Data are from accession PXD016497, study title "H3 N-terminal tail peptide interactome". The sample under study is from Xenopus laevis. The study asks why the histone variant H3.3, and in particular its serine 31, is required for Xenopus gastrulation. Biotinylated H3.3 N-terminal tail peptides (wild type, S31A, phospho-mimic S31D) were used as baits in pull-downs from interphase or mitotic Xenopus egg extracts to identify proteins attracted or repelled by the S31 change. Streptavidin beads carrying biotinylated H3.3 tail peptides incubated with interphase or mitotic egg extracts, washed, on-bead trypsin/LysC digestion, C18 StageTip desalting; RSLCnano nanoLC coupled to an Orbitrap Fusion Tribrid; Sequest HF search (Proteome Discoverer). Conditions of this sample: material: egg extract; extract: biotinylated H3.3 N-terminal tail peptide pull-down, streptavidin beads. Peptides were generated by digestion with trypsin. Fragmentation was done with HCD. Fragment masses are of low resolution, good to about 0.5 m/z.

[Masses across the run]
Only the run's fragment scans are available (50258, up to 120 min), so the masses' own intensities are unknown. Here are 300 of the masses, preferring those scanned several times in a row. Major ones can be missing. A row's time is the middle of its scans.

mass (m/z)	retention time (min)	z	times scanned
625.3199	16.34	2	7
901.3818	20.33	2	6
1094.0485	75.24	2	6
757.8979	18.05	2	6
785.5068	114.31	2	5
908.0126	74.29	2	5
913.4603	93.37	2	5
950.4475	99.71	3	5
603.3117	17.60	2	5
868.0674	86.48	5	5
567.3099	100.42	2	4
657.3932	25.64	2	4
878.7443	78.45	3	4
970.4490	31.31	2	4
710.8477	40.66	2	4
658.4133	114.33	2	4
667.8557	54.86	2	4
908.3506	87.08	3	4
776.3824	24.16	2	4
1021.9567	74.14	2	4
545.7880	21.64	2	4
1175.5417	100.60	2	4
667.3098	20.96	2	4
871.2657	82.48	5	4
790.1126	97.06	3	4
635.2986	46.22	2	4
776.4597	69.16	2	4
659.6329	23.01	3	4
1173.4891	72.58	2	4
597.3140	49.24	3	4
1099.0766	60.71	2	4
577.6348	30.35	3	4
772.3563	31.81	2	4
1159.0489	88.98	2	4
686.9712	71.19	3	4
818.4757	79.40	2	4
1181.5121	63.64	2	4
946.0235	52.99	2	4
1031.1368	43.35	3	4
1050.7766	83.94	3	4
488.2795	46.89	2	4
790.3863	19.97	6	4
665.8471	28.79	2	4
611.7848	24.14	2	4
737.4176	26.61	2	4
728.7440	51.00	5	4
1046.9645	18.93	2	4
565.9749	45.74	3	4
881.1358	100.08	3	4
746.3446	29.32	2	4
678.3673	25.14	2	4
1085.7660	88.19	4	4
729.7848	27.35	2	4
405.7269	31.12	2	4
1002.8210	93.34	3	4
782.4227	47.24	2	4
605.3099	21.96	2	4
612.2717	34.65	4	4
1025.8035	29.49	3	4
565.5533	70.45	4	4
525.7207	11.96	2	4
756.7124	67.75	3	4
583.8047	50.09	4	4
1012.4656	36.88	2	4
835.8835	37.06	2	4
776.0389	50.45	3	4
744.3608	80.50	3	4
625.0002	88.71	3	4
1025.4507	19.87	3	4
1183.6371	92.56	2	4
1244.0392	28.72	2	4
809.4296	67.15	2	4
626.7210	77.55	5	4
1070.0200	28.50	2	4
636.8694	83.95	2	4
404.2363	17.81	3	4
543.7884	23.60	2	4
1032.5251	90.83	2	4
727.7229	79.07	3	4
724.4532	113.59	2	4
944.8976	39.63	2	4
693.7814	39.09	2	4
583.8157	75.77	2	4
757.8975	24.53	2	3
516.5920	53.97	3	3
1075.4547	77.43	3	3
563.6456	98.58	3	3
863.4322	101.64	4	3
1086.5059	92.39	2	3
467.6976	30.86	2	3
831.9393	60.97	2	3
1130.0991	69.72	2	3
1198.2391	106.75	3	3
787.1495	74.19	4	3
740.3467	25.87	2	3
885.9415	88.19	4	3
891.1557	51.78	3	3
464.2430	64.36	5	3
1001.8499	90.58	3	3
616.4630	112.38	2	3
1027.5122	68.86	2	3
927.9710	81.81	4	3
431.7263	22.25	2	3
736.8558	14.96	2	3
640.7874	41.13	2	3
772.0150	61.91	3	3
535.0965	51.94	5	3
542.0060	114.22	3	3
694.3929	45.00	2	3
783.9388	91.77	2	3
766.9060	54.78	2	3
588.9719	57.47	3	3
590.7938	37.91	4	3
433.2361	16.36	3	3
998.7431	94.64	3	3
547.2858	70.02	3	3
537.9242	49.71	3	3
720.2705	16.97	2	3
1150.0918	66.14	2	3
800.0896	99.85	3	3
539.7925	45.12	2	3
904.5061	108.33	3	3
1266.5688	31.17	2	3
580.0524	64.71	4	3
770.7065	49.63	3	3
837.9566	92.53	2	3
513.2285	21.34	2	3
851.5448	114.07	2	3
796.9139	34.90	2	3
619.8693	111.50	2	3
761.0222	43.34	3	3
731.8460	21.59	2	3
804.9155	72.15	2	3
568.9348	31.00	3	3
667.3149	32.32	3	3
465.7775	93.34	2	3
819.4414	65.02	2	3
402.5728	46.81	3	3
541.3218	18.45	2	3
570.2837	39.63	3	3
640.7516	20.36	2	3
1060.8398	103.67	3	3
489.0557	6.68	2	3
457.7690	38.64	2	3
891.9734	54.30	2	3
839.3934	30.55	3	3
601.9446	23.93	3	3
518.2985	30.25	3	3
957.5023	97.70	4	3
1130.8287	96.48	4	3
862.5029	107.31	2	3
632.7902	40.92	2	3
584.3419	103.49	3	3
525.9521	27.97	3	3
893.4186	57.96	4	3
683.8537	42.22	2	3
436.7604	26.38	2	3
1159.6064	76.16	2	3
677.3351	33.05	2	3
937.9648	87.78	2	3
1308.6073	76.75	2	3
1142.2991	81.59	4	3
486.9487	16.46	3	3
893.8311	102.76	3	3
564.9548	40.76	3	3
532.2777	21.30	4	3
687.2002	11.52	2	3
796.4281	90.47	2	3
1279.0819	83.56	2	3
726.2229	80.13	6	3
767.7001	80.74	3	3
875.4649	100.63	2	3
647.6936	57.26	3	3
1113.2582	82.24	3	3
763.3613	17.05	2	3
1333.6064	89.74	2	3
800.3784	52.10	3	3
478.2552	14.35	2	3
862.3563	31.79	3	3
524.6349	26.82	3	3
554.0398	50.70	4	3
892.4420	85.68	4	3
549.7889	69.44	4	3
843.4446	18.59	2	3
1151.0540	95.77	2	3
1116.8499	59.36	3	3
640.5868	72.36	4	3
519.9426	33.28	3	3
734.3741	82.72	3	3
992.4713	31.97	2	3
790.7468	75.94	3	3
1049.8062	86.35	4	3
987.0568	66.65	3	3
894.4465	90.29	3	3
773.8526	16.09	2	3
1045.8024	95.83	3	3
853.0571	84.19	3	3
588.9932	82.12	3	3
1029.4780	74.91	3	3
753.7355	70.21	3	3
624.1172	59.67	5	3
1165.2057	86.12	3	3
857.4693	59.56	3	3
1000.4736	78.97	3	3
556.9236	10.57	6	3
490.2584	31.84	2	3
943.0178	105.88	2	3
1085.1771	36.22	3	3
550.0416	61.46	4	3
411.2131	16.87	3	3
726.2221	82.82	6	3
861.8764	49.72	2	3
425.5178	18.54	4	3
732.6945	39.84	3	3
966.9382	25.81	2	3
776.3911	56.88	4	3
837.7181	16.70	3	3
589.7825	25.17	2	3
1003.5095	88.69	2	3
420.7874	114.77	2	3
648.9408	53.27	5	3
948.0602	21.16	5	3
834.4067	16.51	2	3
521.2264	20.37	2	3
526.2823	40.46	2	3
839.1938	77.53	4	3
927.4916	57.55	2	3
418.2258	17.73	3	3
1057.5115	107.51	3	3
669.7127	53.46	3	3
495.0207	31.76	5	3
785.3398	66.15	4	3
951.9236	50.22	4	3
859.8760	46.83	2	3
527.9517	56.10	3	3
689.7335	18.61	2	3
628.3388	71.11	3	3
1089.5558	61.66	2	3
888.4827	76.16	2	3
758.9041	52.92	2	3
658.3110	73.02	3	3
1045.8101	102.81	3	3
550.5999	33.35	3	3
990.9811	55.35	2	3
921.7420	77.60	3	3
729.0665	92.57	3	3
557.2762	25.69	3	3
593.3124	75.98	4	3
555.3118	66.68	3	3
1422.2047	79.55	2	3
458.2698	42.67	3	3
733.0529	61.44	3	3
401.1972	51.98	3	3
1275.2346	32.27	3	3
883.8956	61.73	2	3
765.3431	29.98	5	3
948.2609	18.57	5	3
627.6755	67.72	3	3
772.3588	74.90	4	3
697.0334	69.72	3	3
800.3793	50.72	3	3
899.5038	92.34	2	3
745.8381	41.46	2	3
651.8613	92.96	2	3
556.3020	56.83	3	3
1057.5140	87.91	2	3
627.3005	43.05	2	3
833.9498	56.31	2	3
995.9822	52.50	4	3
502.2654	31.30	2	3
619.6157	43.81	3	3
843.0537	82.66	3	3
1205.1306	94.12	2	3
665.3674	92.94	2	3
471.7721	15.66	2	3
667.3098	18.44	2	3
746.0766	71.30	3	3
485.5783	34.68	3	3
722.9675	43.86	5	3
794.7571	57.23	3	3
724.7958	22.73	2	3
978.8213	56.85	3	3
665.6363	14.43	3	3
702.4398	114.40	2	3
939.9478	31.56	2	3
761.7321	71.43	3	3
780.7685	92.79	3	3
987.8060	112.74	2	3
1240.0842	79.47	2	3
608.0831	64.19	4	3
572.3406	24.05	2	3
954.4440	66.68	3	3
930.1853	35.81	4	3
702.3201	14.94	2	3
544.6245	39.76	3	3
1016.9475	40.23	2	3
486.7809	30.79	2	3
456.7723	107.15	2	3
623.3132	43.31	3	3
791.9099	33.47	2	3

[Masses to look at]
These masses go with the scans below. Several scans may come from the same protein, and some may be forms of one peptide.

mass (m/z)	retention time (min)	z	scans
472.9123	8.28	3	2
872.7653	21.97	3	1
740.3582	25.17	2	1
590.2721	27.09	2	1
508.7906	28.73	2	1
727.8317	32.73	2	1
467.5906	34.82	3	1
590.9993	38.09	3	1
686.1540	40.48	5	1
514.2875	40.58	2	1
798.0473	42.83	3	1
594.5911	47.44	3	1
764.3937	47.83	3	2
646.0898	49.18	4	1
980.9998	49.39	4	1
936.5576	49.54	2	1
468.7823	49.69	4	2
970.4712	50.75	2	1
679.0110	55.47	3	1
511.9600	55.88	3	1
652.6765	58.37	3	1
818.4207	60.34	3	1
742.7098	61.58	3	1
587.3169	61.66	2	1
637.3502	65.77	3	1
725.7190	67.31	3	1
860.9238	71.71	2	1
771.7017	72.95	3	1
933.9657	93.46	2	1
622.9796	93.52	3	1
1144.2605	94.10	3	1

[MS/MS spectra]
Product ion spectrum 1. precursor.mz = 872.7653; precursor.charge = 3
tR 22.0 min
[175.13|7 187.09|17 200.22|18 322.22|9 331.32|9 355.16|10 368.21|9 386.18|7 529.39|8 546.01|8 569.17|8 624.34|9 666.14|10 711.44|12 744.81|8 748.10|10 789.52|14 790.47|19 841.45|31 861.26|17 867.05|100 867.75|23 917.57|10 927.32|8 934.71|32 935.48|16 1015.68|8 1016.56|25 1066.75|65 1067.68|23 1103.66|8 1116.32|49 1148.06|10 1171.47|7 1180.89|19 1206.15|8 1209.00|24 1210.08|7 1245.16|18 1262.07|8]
Possible peptides:
1) QAGEVTYADAHKERPNEGVIEFR [0.90]
Source protein: B52-prov protein (srsf6.L, Q7ZXT2)
Peak assignments: 867.05 [precursor-H2O(3+)], 1066.75 [y18(2+)], 1116.32 [y19(2+)], 934.71 [y16(2+)], 841.45 [y14(2+)], 1209.00 [y21(2+)], 1180.89 [y20(2+)], 200.22 [b2], 711.44 [y18(3+)], 1148.06 [b21(2+)], 368.21 [b4-H2O], 322.22 [y2], 569.17 [b6-NH3], 744.81 [y19(3+)], 386.18 [b4], 1171.47 [y20-H2O(2+)], 175.13 [y1]

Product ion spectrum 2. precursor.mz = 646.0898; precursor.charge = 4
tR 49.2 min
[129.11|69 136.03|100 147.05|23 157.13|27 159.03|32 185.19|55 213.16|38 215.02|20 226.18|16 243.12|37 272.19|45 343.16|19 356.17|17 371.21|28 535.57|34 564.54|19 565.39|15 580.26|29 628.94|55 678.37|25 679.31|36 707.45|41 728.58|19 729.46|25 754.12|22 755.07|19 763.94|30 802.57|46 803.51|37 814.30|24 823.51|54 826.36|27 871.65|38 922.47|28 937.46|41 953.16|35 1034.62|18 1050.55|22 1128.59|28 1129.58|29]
Possible peptides:
1) VLETAYYDTLGVKPNSTPDELKK [0.90]
Source protein: a variant or close relative of DnaJ homolog subfamily A member 1 (dnaja1.L, Q8AVG6)
Peak assignments: 136.03 [immonium Y], 129.11 [y1-H2O], 628.94 [y11(2+)], 185.19 [a2], 937.46 [b8-H2O], 871.65 [y16(2+)], 213.16 [b2], 953.16 [y17(2+)], 1128.59 [y10], 371.21 [y3-NH3], 729.46 [y6], 678.37 [y12(2+)], 814.30 [y15(2+)], 147.05 [y1], 1034.62 [y18(2+)]

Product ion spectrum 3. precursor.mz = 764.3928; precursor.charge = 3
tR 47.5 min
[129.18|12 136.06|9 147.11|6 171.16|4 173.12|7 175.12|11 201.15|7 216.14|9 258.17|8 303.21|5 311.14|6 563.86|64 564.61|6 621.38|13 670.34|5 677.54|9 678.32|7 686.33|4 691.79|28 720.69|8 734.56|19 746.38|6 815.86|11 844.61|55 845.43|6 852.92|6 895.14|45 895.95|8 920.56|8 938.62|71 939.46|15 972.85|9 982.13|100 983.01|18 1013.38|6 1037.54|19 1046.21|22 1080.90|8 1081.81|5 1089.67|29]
Possible peptides:
1) LSQSSTGYIIDVRNPEEVQR [0.99]
Source protein: Rhodanese domain-containing protein (XELAEV_18043037mg, A0A974C534)
Peak assignments: 982.13 [y17(2+)], 938.62 [y16(2+)], 844.61 [y14(2+)], 895.14 [y15(2+)], 1089.67 [y19(2+)], 1046.21 [y18(2+)], 734.56 [y12(2+)], 621.38 [y10(2+)], 175.12 [y1], 815.86 [y13(2+)], 136.06 [immonium Y], 920.56 [b9-NH3], 173.12 [a2], 201.15 [b2], 311.14 [b3-H2O], 303.21 [y2]

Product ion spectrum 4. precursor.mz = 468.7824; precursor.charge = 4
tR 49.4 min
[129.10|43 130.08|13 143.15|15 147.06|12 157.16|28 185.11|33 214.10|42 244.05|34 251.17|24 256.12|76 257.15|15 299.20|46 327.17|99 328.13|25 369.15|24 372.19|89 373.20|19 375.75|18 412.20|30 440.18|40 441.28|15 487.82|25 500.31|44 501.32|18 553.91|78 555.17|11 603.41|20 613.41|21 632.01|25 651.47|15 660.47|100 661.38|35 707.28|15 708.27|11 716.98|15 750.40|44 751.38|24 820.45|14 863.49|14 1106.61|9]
Possible peptides:
1) IAAAILGGVDQIHIKPGAK [0.99]
Source protein: rRNA 2'-O-methyltransferase fibrillarin (fbl.L, A0A8J0T448)
Peak assignments: 660.47 [y13(2+)], 327.17 [b4], 372.19 [y4], 553.91 [y10(2+)], 256.12 [b3], 299.20 [a4], 500.31 [y5], 750.40 [y7], 129.10 [y1-H2O], 440.18 [b5], 185.11 [b2], 157.16 [a2], 632.01 [y12(2+)], 751.38 [y7 isotope], 613.41 [y6], 603.41 [y11(2+)], 373.20 [y4 isotope], 375.75 [y7(2+)], 501.32 [y5 isotope], 716.98 [y14(2+)], 651.47 [y13-H2O(2+)], 147.06 [y1], 1106.61 [y10]

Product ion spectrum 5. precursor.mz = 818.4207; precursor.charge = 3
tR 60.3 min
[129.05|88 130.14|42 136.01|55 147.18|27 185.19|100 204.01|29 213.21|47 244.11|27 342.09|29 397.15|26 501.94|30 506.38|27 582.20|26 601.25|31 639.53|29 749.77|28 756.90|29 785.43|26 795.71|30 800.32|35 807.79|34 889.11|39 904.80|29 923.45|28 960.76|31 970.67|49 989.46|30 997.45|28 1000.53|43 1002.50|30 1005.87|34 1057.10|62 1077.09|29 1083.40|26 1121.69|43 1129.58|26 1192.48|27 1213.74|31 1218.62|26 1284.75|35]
Against scan 2, the neutral mass is about 128.09 Da lighter. The peaks in common include scan 2's b2 and y1. Moved by the same mass, divided by the ion's charge: that scan's y6 to 601.25 (y5 here), y10 to 1000.53 (y9 here), y15(2+) to 749.77 (y14(2+) here), y16(2+) to 807.79 (y15(2+) here), y17(2+) to 889.11 (y16(2+) here).
Possible peptides:
1) VLETAYYDTLGVKPNSTPDELK [0.99]
Source protein: a variant or close relative of DnaJ homolog subfamily A member 1 (dnaja1.L, Q8AVG6)
Peak assignments: 185.19 [a2], 129.05 [y1-H2O], 136.01 [immonium Y], 970.67 [y17(2+)], 213.21 [b2], 1000.53 [y9], 889.11 [y16(2+)], 1284.75 [y12], 1005.87 [y18(2+)], 807.79 [y15(2+)], 601.25 [y5], 342.09 [b3], 749.77 [y14(2+)], 147.18 [y1], 785.43 [y21(3+)]

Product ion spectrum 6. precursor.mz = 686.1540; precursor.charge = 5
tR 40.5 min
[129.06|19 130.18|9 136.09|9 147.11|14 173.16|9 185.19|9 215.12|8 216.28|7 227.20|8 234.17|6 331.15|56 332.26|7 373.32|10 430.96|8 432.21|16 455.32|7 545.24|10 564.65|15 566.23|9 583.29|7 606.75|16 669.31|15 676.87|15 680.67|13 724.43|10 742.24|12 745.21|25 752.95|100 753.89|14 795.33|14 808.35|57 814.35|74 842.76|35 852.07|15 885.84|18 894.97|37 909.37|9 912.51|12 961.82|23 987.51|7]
Possible peptides:
1) TDRPLPDNIYHSRPRPEPNPSIEAELTPSK [0.99]
Source protein: NADH dehydrogenase [ubiquinone] 1 alpha subcomplex subunit 8 (ndufa8.L, Q3B8C6)
Peak assignments: 752.95 [b19(3+)], 814.35 [b21(3+)], 331.15 [y3], 894.97 [b23(3+)], 961.82 [b25(3+)], 129.06 [y1-H2O], 432.21 [y4], 852.07 [b22(3+)], 147.11 [y1], 795.33 [b7], 545.24 [y5], 373.32 [y7(2+) or b3], 136.09 [immonium Y], 909.37 [b8], 566.23 [b5-NH3], 583.29 [b5], 455.32 [b8(2+)], 987.51 [y9], 234.17 [y2]

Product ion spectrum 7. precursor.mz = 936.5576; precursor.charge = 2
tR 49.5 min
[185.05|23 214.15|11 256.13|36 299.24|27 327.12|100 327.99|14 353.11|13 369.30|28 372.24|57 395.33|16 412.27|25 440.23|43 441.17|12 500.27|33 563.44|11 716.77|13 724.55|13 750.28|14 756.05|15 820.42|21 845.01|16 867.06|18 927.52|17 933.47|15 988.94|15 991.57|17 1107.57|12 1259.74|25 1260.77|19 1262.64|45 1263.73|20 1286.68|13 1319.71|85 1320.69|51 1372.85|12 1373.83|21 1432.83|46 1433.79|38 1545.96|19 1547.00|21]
The same neutral mass as scan 4, in a different charge state and at about the same time. Recurring here: that scan's b2, b3, b4, b5, y4, y5, y7 and y14(2+).
Possible peptides:
1) IAAAILGGVDQIHIKPGAK [0.99]
Source protein: rRNA 2'-O-methyltransferase fibrillarin (fbl.L, A0A8J0T448)
Peak assignments: 327.12 [b4], 1319.71 [y13], 372.24 [y4], 1320.69 [y13 isotope], 1432.83 [y14], 1262.64 [y12], 440.23 [b5], 1433.79 [y14 isotope], 256.13 [b3], 500.27 [y5], 299.24 [a4], 1259.74 [b13], 412.27 [a5], 185.05 [b2], 1547.00 [y15 isotope], 1263.73 [y12 isotope], 1545.96 [y15], 1260.77 [b13 isotope], 927.52 [precursor-H2O(2+)], 991.57 [y9], 750.28 [y7], 716.77 [y14(2+)], 1372.85 [b14], 441.17 [b5 isotope]

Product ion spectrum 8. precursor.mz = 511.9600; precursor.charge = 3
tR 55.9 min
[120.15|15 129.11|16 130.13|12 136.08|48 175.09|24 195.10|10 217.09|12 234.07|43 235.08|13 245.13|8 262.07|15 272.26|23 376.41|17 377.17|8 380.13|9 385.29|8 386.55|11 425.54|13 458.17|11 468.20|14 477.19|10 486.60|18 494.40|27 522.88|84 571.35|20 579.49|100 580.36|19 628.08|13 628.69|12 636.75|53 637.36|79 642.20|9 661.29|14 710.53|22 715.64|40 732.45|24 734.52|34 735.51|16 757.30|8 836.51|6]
Possible peptides:
1) NFDLGHVPIRLPR [0.99]
Source protein: Methionine aminopeptidase 2 (METAP2, A0A974DBE3)
Peak assignments: 579.49 [y10(2+)], 522.88 [y9(2+)], 637.36 [y11(2+)], 234.07 [a2], 494.40 [y8(2+)], 175.09 [y1], 272.26 [y2], 710.53 [y12(2+)], 376.41 [y6(2+)], 120.15 [immonium F], 262.07 [b2], 245.13 [b2-NH3], 385.29 [y3]

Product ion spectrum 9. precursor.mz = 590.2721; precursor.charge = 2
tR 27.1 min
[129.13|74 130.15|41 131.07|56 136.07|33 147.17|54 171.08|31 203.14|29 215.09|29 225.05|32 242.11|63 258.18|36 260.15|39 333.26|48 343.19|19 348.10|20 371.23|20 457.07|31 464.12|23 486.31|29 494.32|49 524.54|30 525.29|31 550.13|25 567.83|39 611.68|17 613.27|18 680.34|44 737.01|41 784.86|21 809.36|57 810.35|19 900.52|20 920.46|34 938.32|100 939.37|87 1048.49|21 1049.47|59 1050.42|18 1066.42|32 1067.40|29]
Possible peptides:
1) IQEESEMWK [0.99]
Source protein: Uncharacterized protein NKAPD1 isoform X1 (nkapd1.S, A0A310TM09)
Peak assignments: 938.32 [y7], 129.13 [y1-H2O], 242.11 [b2], 809.36 [y6], 147.17 [y1], 333.26 [y2], 680.34 [y5], 1066.42 [y8], 225.05 [b2-NH3], 464.12 [y3], 1048.49 [y8-H2O], 371.23 [b3], 810.35 [y6 isotope], 343.19 [a3]

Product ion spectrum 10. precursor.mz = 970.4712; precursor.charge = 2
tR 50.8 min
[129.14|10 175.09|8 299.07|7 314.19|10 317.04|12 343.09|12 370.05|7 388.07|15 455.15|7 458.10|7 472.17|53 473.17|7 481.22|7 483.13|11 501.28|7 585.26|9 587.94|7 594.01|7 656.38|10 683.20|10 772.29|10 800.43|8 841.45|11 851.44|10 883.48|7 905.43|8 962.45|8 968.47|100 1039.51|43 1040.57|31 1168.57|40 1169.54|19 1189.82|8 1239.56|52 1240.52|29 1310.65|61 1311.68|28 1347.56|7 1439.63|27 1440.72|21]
Possible peptides:
1) SGGDALEAAEAPANTLPAER [0.99]
Source protein: Glycylpeptide N-tetradecanoyltransferase (nmt1.L, Q7ZYT2)
Peak assignments: 968.47 [y9], 1310.65 [y13], 472.17 [y4], 1239.56 [y12], 1039.51 [y10], 1168.57 [y11], 1040.57 [y10 isotope], 1240.52 [y12 isotope], 1311.68 [y13 isotope], 1439.63 [y14], 1440.72 [y14 isotope], 1169.54 [y11 isotope], 388.07 [b5], 317.04 [b4], 483.13 [b6-H2O], 683.20 [b8-H2O], 772.29 [b9], 585.26 [y5], 800.43 [y7], 962.45 [precursor-NH3(2+)], 175.09 [y1], 455.15 [y4-NH3], 501.28 [b6], 299.07 [b4-H2O], 370.05 [b5-H2O]

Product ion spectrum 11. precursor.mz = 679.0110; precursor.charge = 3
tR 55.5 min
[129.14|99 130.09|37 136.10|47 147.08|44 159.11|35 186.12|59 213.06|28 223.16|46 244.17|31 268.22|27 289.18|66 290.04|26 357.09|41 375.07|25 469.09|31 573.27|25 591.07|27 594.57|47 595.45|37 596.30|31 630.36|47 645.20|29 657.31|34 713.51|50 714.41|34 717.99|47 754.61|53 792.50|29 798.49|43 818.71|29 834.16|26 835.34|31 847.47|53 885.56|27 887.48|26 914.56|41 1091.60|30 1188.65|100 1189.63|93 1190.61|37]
Possible peptides:
1) ANCIDSTAAPEAVFAAEVKK [0.90]
Source protein: rRNA 2'-O-methyltransferase fibrillarin (fbl.L, A0A8J0T448)
Peak assignments: 1188.65 [y11], 129.14 [y1-H2O], 1189.63 [y11 isotope], 289.18 [b3], 186.12 [b2], 847.47 [b9], 630.36 [y12(2+)], 147.08 [y1], 1091.60 [y10], 792.50 [y7]

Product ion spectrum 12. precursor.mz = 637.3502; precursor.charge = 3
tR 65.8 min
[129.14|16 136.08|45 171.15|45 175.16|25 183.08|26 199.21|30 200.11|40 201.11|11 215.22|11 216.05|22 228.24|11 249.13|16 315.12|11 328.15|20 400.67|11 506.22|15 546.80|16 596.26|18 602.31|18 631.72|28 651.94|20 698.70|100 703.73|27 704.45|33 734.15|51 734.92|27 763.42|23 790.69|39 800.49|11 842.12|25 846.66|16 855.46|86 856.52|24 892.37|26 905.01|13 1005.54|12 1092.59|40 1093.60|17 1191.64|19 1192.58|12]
Possible peptides:
1) QVYISQVSIEKEFLAR [0.99]
Source protein: Protein transport protein Sec31A (XELAEV_18037117mg, A0A974CBZ2)
Peak assignments: 136.08 [immonium Y], 200.11 [a2], 1092.59 [y9], 631.72 [precursor-H2O(3+)], 703.73 [y12(2+)], 892.37 [y7], 842.12 [y14(2+)], 175.16 [y1], 763.42 [y6], 1191.64 [y10], 596.26 [y10(2+)], 1093.60 [y9 isotope], 546.80 [y9(2+)], 506.22 [y4], 1005.54 [y8], 1192.58 [y10 isotope], 800.49 [b7-H2O], 228.24 [b2 or y2-H2O]

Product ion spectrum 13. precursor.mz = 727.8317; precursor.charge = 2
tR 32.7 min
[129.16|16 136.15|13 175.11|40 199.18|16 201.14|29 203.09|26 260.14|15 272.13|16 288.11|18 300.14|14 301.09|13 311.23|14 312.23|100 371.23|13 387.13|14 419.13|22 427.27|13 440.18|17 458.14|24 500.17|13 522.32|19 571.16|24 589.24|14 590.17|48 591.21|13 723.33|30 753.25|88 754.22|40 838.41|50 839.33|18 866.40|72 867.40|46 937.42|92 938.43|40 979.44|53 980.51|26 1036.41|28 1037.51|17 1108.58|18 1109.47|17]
Possible peptides:
1) SDGSELLYYDHR [0.99]
Source protein: Cytochrome c oxidase subunit 4 (XELAEV_18046381mg, A0A974H0J7)
Peak assignments: 312.23 [y2], 753.25 [y5], 866.40 [y6], 979.44 [y7], 590.17 [y4], 867.40 [y6 isotope], 175.11 [y1 or a2], 754.22 [y5 isotope], 203.09 [b2], 980.51 [y7 isotope], 571.16 [b6-H2O], 458.14 [b5-H2O], 1108.58 [y8], 260.14 [b3], 589.24 [b6], 591.21 [y4 isotope], 136.15 [immonium Y], 427.27 [y3]

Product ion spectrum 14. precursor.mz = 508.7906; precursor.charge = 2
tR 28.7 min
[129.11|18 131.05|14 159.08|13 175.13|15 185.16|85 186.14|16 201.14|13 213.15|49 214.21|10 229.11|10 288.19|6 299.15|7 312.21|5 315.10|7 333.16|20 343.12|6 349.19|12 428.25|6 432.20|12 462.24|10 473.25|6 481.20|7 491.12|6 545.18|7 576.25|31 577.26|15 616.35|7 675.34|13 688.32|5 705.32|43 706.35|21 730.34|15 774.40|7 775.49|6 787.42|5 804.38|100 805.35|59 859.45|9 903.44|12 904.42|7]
Possible peptides:
1) LVVENLSSR [0.99]
Source protein: B52-prov protein (srsf6.L, Q7ZXT2)
Peak assignments: 804.38 [y7], 185.16 [a2], 805.35 [y7 isotope], 213.15 [b2], 705.32 [y6], 576.25 [y5], 706.35 [y6 isotope], 175.13 [y1], 577.26 [y5 isotope], 903.44 [y8], 349.19 [y3], 462.24 [y4], 904.42 [y8 isotope], 312.21 [b3], 688.32 [y6-NH3], 787.42 [y7-NH3]

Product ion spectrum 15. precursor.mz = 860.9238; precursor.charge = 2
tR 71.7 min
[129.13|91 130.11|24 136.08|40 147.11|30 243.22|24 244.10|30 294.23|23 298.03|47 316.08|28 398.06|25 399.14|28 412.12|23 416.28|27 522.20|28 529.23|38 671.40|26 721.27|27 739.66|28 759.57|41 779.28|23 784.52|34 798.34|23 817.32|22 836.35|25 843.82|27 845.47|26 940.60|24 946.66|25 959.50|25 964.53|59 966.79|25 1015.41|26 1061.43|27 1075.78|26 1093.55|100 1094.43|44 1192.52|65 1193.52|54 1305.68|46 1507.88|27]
Possible peptides:
1) VNDSLVEQDAQDLFK [0.99]
Source protein: Annexin (LOC398472, Q7ZY99)
Peak assignments: 1093.55 [y9], 129.13 [y1-H2O], 1192.52 [y10], 964.53 [y8], 1193.52 [y10 isotope], 1305.68 [y11], 1094.43 [y9 isotope], 529.23 [b5], 147.11 [y1], 522.20 [y4], 399.14 [b4-NH3], 1507.88 [y13], 721.27 [y6], 416.28 [b4], 836.35 [y7], 398.06 [b4-H2O], 294.23 [y2]

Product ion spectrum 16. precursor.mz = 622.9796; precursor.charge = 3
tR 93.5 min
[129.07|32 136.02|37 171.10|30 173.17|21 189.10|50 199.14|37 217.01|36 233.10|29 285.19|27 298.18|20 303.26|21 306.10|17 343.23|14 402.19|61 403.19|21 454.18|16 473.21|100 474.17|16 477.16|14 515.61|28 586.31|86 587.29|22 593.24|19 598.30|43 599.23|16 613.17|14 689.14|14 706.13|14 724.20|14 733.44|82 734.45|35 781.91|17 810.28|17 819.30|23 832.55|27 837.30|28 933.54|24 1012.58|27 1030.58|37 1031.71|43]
Possible peptides:
1) SEYDGDGIPTVFIAVAGR [0.99]
Source protein: Phosphoribosylaminoimidazole carboxylase (XELAEV_18005305mg, A0A974DX35)
Peak assignments: 473.21 [y5], 586.31 [y6], 733.44 [y7], 402.19 [y4], 189.10 [a2], 199.14 [b2-H2O], 1030.58 [y10], 136.02 [immonium Y], 217.01 [b2], 734.45 [y7 isotope], 837.30 [b8], 515.61 [y10(2+)], 285.19 [y3-H2O], 832.55 [y8], 1012.58 [y10-H2O], 933.54 [y9], 819.30 [b8-H2O], 587.29 [y6 isotope], 403.19 [y4 isotope], 303.26 [y3], 474.17 [y5 isotope], 477.16 [b4-H2O], 706.13 [b7-H2O], 724.20 [b7]

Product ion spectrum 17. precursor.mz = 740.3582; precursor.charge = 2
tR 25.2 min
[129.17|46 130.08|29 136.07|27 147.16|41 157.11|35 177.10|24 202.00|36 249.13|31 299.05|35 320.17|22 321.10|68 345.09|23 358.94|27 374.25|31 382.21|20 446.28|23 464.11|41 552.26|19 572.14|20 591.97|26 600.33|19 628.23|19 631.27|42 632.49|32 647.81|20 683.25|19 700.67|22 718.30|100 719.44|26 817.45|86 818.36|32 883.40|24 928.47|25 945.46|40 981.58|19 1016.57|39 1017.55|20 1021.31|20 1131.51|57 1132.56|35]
Possible peptides:
1) SGGFDAQVSQEQVK [0.99]
Source protein: Uncharacterized protein NKAPD1 isoform X1 (nkapd1.S, A0A310TM09)
Peak assignments: 718.30 [y6], 817.45 [y7], 321.10 [a4], 1131.51 [y10], 631.27 [y5], 147.16 [y1], 464.11 [b5], 945.46 [y8], 1016.57 [y9], 202.00 [b3], 1132.56 [y10 isotope], 818.36 [y7 isotope], 374.25 [y3], 719.44 [y6 isotope], 928.47 [y8-NH3], 1017.55 [y9 isotope]

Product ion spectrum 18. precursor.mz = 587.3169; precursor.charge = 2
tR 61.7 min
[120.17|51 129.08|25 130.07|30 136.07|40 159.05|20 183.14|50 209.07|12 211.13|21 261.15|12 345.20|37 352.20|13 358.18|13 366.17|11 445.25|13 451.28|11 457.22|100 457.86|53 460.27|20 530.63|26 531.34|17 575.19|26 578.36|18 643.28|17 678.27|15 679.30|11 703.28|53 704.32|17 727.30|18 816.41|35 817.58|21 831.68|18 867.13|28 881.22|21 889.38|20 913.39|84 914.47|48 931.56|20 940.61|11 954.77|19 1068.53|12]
Possible peptides:
1) [+42.0106]-AFPLKDDLGR [0.99]
Source protein: Cytoplasmic polyadenylation element-binding protein 1-A (cpeb1-a, Q91572) (or a close relative)
Peak assignments: 457.22 [y8(2+)], 913.39 [y8], 703.28 [y6], 120.17 [immonium F], 914.47 [y8 isotope], 345.20 [y3], 816.41 [y7], 575.19 [y5], 817.58 [y7 isotope], 460.27 [y4], 578.36 [precursor-H2O(2+)], 704.32 [y6 isotope], 358.18 [b3], 352.20 [y6(2+)], 261.15 [b2]

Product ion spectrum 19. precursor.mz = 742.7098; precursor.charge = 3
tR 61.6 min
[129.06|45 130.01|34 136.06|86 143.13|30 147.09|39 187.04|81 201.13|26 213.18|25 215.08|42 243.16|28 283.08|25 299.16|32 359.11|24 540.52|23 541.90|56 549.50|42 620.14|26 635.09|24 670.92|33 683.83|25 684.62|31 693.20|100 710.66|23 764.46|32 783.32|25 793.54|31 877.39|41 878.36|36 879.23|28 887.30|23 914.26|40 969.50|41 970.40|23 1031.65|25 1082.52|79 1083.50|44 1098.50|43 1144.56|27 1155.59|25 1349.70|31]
Possible peptides:
1) GRSTYQALPGLPAMYGYPQR [0.99]
Source protein: Coatomer subunit alpha (copa.L, A0A8J0TIC5)
Peak assignments: 693.20 [b6], 136.06 [immonium Y], 1082.52 [y9], 541.90 [y9(2+)], 1083.50 [y9 isotope], 877.39 [b8], 914.26 [y7 or b17(2+)], 764.46 [b7], 1349.70 [y12], 1144.56 [b11], 620.14 [y5], 283.08 [b3-H2O or b5(2+)], 1031.65 [b10], 783.32 [y6]

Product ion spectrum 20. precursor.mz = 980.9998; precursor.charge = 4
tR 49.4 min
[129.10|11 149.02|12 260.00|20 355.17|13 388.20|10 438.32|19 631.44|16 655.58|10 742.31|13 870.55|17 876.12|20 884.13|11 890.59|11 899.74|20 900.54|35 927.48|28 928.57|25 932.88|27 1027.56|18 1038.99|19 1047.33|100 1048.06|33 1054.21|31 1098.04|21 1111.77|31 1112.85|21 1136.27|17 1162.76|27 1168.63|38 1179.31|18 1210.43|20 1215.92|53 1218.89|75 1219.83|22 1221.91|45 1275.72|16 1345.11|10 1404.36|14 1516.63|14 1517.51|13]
Possible peptides:
1) MQQENMKPQEQLTLEPYERDHAVVVGIYRPPPK [0.90]
Source protein: rRNA 2'-O-methyltransferase fibrillarin (fbl.L, A0A8J0T448)
Peak assignments: 1047.33 [y18(2+)], 1218.89 [y21(2+)], 1168.63 [y20(2+)], 1048.06 [y27-H2O(3+)], 1111.77 [y19(2+)], 1054.21 [y27(3+)], 927.48 [y8], 932.88 [b23(3+)], 876.12 [b21(3+)], 260.00 [b2], 438.32 [y4], 870.55 [y7], 631.44 [b5], 1516.63 [y26(2+)], 129.10 [y1-H2O], 890.59 [b7], 388.20 [b3]

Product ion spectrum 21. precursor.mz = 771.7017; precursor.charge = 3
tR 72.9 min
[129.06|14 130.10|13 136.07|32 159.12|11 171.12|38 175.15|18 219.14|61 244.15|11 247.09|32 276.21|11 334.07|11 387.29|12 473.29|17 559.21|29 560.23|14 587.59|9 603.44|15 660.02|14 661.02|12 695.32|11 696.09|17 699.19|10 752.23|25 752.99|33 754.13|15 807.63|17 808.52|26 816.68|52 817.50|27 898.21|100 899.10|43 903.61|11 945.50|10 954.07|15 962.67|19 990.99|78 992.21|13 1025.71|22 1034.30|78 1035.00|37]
Possible peptides:
1) DMSGQYQNALFLGDVDERVR [0.99]
Source protein: Coatomer subunit alpha (copa.L, A0A8J0TIC5)
Peak assignments: 898.21 [y15(2+)], 1034.30 [y18(2+)], 990.99 [y17(2+)], 219.14 [a2], 816.68 [y14(2+)], 136.07 [immonium Y], 247.09 [b2], 559.21 [y4], 752.23 [y13(2+)], 175.15 [y1], 473.29 [y8(2+)], 807.63 [y14-H2O(2+)], 603.44 [y10(2+)], 560.23 [y4 isotope], 660.02 [y11(2+)], 387.29 [y6(2+)], 334.07 [b3], 695.32 [y12(2+)], 945.50 [y8]

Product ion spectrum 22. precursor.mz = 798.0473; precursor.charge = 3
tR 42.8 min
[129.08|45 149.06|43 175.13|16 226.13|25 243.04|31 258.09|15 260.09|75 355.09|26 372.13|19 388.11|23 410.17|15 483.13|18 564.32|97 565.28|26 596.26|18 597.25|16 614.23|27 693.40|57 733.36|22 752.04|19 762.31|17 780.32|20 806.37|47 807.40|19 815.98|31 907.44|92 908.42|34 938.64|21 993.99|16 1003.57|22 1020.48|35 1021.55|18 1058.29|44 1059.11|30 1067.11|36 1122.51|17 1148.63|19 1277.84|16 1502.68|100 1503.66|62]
Compared with scan 20, the neutral mass is about 1528.85 Da lighter. Recurring here: that scan's b2 and b3. Shifted by that mass, divided by the ion's charge: that scan's y26(2+) to 752.04 (y12(2+) here).
Possible peptides:
1) MQQENMKPQEQLTLEPYER [0.99]
Source protein: rRNA 2'-O-methyltransferase fibrillarin (fbl.L, A0A8J0T448)
Peak assignments: 1502.68 [y12], 564.32 [y4], 907.44 [y7], 260.09 [b2], 1503.66 [y12 isotope], 693.40 [y5], 806.37 [y6], 1067.11 [y17(2+)], 1020.48 [y8], 908.42 [y7 isotope], 243.04 [b2-NH3], 815.98 [y13(2+)], 565.28 [y4 isotope], 388.11 [b3], 938.64 [y15(2+)], 752.04 [y12(2+)], 1148.63 [y9], 807.40 [y6 isotope], 1021.55 [y8 isotope], 1122.51 [y18-NH3(2+) or y18-H2O(2+)], 762.31 [b6], 175.13 [y1], 993.99 [y16-H2O(2+)]

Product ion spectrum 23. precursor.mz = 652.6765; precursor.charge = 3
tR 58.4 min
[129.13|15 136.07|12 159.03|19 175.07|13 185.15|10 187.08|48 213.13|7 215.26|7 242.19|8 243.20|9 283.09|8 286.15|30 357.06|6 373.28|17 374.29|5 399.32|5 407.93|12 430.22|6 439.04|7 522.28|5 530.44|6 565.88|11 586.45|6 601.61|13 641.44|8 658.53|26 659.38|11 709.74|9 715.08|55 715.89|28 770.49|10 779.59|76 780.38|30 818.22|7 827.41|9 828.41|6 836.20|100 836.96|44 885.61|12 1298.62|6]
Possible peptides:
1) DAVLELNASNDRGIDVVR [0.99]
Source protein: Replication factor C subunit 2 (XELAEV_18012800mg, A0A974HZ04)
Peak assignments: 836.20 [y15(2+)], 779.59 [y14(2+)], 715.08 [y13(2+)], 187.08 [b2], 286.15 [b3], 658.53 [y6 or y12(2+)], 159.03 [a2], 373.28 [y3], 601.61 [y11(2+) or y5], 175.07 [y1], 407.93 [y7(2+)], 885.61 [y16(2+)], 565.88 [y10(2+)], 770.49 [y14-H2O(2+)], 827.41 [y15-NH3(2+) or y15-H2O(2+)], 1298.62 [b12], 374.29 [y3 isotope], 399.32 [b4], 522.28 [y9(2+)]

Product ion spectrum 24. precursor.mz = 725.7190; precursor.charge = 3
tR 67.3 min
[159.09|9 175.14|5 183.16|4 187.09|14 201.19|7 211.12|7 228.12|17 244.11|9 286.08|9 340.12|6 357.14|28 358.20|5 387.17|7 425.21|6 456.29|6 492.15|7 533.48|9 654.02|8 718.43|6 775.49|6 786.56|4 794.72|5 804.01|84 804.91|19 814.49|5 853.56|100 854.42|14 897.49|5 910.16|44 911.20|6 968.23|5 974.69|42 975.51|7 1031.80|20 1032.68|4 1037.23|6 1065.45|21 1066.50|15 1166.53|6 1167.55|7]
Possible peptides:
1) LNEIVGNEETVSRLEVFAR [0.99]
Source protein: Replication factor C subunit 2 (XELAEV_18012800mg, A0A974HZ04)
Peak assignments: 853.56 [y15(2+)], 804.01 [y14(2+)], 910.16 [y16(2+)], 974.69 [y17(2+)], 357.14 [b3], 1031.80 [y18(2+)], 228.12 [b2], 654.02 [y11(2+)], 211.12 [b2-NH3], 492.15 [y4], 340.12 [b3-NH3], 718.43 [y12(2+)], 775.49 [y13(2+)], 175.14 [y1], 358.20 [b3 isotope]

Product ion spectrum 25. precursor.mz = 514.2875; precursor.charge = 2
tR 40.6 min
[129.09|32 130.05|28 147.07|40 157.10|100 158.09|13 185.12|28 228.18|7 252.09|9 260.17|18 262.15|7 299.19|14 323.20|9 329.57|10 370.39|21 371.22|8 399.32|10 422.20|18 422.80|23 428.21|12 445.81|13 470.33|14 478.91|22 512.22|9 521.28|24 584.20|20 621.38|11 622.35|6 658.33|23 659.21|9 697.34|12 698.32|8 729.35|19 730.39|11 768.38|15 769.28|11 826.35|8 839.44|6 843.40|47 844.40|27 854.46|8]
Possible peptides:
1) ALNAHNFLK [0.99]
Source protein: rRNA 2'-O-methyltransferase fibrillarin (fbl.L, A0A8J0T448)
Peak assignments: 157.10 [a2], 843.40 [y7], 147.07 [y1], 129.09 [y1-H2O], 185.12 [b2], 844.40 [y7 isotope], 521.28 [y4], 658.33 [y5], 478.91 [y8(2+)], 729.35 [y6], 260.17 [y2], 422.20 [y7(2+)], 768.38 [b7], 299.19 [b3], 730.39 [y6 isotope], 621.38 [b6], 329.57 [y5(2+)], 659.21 [y5 isotope], 826.35 [y7-NH3]

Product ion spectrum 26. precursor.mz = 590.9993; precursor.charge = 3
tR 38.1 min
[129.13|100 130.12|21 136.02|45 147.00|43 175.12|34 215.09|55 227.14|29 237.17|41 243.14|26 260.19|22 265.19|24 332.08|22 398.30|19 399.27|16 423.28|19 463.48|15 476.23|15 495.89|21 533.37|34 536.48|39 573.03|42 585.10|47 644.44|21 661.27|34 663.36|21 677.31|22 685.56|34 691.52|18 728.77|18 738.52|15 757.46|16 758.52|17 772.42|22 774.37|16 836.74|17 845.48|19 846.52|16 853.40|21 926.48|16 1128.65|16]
Possible peptides:
1) ELKEVTPEALQMVKR [0.99]
Source protein: Phosphoribosylaminoimidazole carboxylase (XELAEV_18005305mg, A0A974DX35)
Peak assignments: 215.09 [a2], 585.10 [precursor-H2O(3+)], 536.48 [y9(2+)], 685.56 [b12(2+)], 175.12 [y1], 661.27 [y5], 533.37 [y4], 243.14 [b2], 644.44 [y5-NH3], 845.48 [y7], 423.28 [y7(2+)], 757.46 [y6-NH3], 926.48 [b8], 774.37 [y6]

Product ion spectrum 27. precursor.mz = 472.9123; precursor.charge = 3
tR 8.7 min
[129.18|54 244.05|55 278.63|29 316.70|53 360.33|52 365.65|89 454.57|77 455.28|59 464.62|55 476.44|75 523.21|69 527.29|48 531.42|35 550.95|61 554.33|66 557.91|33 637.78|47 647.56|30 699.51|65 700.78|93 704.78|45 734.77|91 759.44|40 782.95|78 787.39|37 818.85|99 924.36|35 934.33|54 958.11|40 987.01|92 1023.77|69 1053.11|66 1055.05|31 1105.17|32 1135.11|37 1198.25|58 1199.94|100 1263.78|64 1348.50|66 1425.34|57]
Possible peptides: no reliable match

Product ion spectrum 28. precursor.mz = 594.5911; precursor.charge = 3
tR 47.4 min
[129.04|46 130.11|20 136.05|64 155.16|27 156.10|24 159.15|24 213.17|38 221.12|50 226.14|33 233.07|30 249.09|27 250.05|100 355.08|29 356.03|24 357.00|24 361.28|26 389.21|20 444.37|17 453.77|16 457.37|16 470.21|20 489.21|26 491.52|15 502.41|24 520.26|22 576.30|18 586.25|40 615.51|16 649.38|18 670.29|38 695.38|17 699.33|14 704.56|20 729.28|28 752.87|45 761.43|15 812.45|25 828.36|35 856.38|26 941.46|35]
Possible peptides:
1) NYPGAYMEWAEKEGH [0.99]
Source protein: Rhodanese domain-containing protein (XELAEV_18043037mg, A0A974C534)
Peak assignments: 250.05 [a2], 136.05 [immonium Y], 752.87 [y13(2+)], 213.17 [y2], 670.29 [y6], 856.38 [y7], 159.15 [immonium W], 502.41 [y13(3+)], 470.21 [y4], 704.56 [y12(2+)], 695.38 [y12-H2O(2+)]

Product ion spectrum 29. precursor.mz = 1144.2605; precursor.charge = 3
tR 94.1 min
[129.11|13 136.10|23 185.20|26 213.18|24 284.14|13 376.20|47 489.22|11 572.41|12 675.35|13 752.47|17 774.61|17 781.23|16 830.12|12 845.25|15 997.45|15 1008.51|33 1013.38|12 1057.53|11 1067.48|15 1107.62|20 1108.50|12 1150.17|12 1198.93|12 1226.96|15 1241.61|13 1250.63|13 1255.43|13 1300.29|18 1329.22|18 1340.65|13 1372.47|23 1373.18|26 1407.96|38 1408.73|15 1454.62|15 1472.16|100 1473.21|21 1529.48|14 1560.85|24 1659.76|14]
Possible peptides:
1) VLYLGAASGTTVSHVSDIVGPEGLVYAVEFSHR [0.99]
Source protein: rRNA 2'-O-methyltransferase fibrillarin (fbl.L, A0A8J0T448)
Peak assignments: 1472.16 [y29(2+)], 376.20 [b3], 1407.96 [y27(2+)], 1008.51 [y8], 185.20 [a2], 1560.85 [y14], 213.18 [b2], 1372.47 [y26(2+)], 136.10 [immonium Y], 1107.62 [y9], 1300.29 [y24(2+)], 774.61 [y6], 752.47 [y13(2+)], 781.23 [y14(2+)], 1659.76 [y15], 675.35 [y5], 1013.38 [b21(2+) or y30-H2O(3+)], 1108.50 [y9 isotope], 1198.93 [y22(2+)], 830.12 [b17(2+)], 489.22 [b4]

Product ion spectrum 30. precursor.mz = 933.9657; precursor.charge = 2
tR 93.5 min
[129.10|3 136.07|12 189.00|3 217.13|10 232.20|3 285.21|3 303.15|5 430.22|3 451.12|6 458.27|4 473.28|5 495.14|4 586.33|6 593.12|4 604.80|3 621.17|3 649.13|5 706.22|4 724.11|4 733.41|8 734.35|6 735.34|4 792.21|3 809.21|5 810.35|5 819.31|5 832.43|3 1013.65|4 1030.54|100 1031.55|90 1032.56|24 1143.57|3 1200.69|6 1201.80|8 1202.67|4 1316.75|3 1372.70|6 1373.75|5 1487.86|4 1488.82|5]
The same neutral mass as scan 16, at another charge and at about the same time. Shared peaks include that scan's b2, b7, y3, y5, y6, y7, y8 and y10.
Possible peptides:
1) SEYDGDGIPTVFIAVAGR [0.99]
Source protein: Phosphoribosylaminoimidazole carboxylase (XELAEV_18005305mg, A0A974DX35)
Peak assignments: 1030.54 [y10], 136.07 [immonium Y], 217.13 [b2], 733.41 [y7], 586.33 [y6], 1372.70 [y14], 1200.69 [y12], 473.28 [y5], 649.13 [b6-H2O], 809.21 [a8], 1373.75 [y14 isotope], 303.15 [y3], 819.31 [b8-H2O], 724.11 [b7], 1487.86 [y15], 1013.65 [y10-NH3], 495.14 [b4], 706.22 [b7-H2O], 458.27 [y9-H2O(2+)], 832.43 [y8], 285.21 [y3-H2O], 189.00 [a2], 1143.57 [y11], 232.20 [y2]

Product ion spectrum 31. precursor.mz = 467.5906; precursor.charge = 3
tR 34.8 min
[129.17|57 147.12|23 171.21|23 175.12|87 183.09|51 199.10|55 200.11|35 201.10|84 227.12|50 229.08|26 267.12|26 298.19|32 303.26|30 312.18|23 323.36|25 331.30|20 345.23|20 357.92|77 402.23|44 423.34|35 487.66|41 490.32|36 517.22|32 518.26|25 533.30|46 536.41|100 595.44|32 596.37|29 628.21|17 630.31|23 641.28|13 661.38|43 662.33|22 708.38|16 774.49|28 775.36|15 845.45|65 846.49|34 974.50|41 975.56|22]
Relative to scan 26, the neutral mass is about 370.23 Da lighter. Recurring here: scan 26's y1, y4, y5, y6, y7, y7(2+) and y9(2+).
Possible peptides:
1) EVTPEALQMVKR [0.99]
Source protein: Phosphoribosylaminoimidazole carboxylase (XELAEV_18005305mg, A0A974DX35)
Peak assignments: 536.41 [y9(2+)], 175.12 [y1], 201.10 [a2], 357.92 [y9(3+)], 845.45 [y7], 533.30 [y4], 402.23 [y3], 661.38 [y5], 974.50 [y8], 487.66 [y8(2+)], 423.34 [y7(2+)], 846.49 [y7 isotope], 303.26 [y2], 774.49 [y6], 229.08 [b2], 267.12 [y4(2+)], 312.18 [b3-H2O], 662.33 [y5 isotope], 975.56 [y8 isotope], 331.30 [y5(2+)], 775.36 [y6 isotope]

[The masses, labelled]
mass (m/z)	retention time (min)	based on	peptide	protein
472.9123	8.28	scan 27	unknown	-
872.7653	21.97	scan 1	QAGEVTYADAHKERPNEGVIEFR	srsf6.L
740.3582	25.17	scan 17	SGGFDAQVSQEQVK	nkapd1.S
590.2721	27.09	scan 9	IQEESEMWK	nkapd1.S
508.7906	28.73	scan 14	LVVENLSSR	srsf6.L
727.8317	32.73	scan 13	SDGSELLYYDHR	Cytochrome c oxidase subunit 4 (A0A974H0J7)
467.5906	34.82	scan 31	EVTPEALQMVKR	Phosphoribosylaminoimidazole carboxylase (A0A974DX35)
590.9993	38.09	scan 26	ELKEVTPEALQMVKR	Phosphoribosylaminoimidazole carboxylase (A0A974DX35)
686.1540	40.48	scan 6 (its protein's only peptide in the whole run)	TDRPLPDNIYHSRPRPEPNPSIEAELTPSK	ndufa8.L (rests on one peptide)
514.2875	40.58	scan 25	ALNAHNFLK	fbl.L
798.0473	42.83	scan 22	MQQENMKPQEQLTLEPYER	fbl.L
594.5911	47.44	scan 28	NYPGAYMEWAEKEGH	Rhodanese domain-containing protein (A0A974C534)
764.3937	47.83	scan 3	LSQSSTGYIIDVRNPEEVQR	Rhodanese domain-containing protein (A0A974C534)
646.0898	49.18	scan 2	VLETAYYDTLGVKPNSTPDELKK	a variant or close relative of dnaja1.L
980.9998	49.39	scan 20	MQQENMKPQEQLTLEPYERDHAVVVGIYRPPPK	fbl.L
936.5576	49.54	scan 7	IAAAILGGVDQIHIKPGAK	fbl.L
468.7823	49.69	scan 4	IAAAILGGVDQIHIKPGAK	fbl.L
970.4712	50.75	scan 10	SGGDALEAAEAPANTLPAER	nmt1.L
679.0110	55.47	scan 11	ANCIDSTAAPEAVFAAEVKK	fbl.L
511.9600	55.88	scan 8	NFDLGHVPIRLPR	METAP2
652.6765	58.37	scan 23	DAVLELNASNDRGIDVVR	Replication factor C subunit 2 (A0A974HZ04)
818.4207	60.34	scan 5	VLETAYYDTLGVKPNSTPDELK	a variant or close relative of dnaja1.L
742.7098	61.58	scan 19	GRSTYQALPGLPAMYGYPQR	copa.L
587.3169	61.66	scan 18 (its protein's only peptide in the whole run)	[+42.0106]-AFPLKDDLGR	cpeb1-a (or a close relative) (rests on one peptide)
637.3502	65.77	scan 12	QVYISQVSIEKEFLAR	Protein transport protein Sec31A (A0A974CBZ2)
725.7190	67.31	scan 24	LNEIVGNEETVSRLEVFAR	Replication factor C subunit 2 (A0A974HZ04)
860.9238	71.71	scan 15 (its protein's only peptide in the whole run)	VNDSLVEQDAQDLFK	Annexin (Q7ZY99) (rests on one peptide)
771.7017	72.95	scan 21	DMSGQYQNALFLGDVDERVR	copa.L
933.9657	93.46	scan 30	SEYDGDGIPTVFIAVAGR	Phosphoribosylaminoimidazole carboxylase (A0A974DX35)
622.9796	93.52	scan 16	SEYDGDGIPTVFIAVAGR	Phosphoribosylaminoimidazole carboxylase (A0A974DX35)
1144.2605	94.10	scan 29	VLYLGAASGTTVSHVSDIVGPEGLVYAVEFSHR	fbl.L

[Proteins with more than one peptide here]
- Scans 1 and 14: 2 peptides of B52-prov protein (srsf6.L, Q7ZXT2). These scans cover residues 114-122 and 134-156 of its 660 residues.
- Scans 2 and 5: 2 peptides of DnaJ homolog subfamily A member 1 (dnaja1.L, Q8AVG6) or of its close relatives.
- Scans 3 and 28: 2 peptides of Rhodanese domain-containing protein (XELAEV_18043037mg, A0A974C534). These scans cover residues 41-60 and 128-142 of its 142 residues.
- Scans 4, 7, 11, 20, 22, 25 and 29: 6 peptides of rRNA 2'-O-methyltransferase fibrillarin (fbl.L, A0A8J0T448). These scans cover residues 153-204, 256-264 and 275-327 of its 330 residues.
- Scans 9 and 17: 2 peptides of Uncharacterized protein NKAPD1 isoform X1 (nkapd1.S, A0A310TM09). These scans cover residues 24-32 and 79-92 of its 309 residues.
- Scans 16, 26, 30 and 31: 3 peptides of Phosphoribosylaminoimidazole carboxylase (XELAEV_18005305mg, A0A974DX35). These scans cover residues 791-805 and 872-889 of its 983 residues.
- Scans 19 and 21: 2 peptides of Coatomer subunit alpha (copa.L, A0A8J0TIC5). These scans cover residues 744-763 and 982-1001 of its 1240 residues.
- Scans 23 and 24: 2 peptides of Replication factor C subunit 2 (XELAEV_18012800mg, A0A974HZ04). These scans cover residues 53-71 and 106-123 of its 359 residues.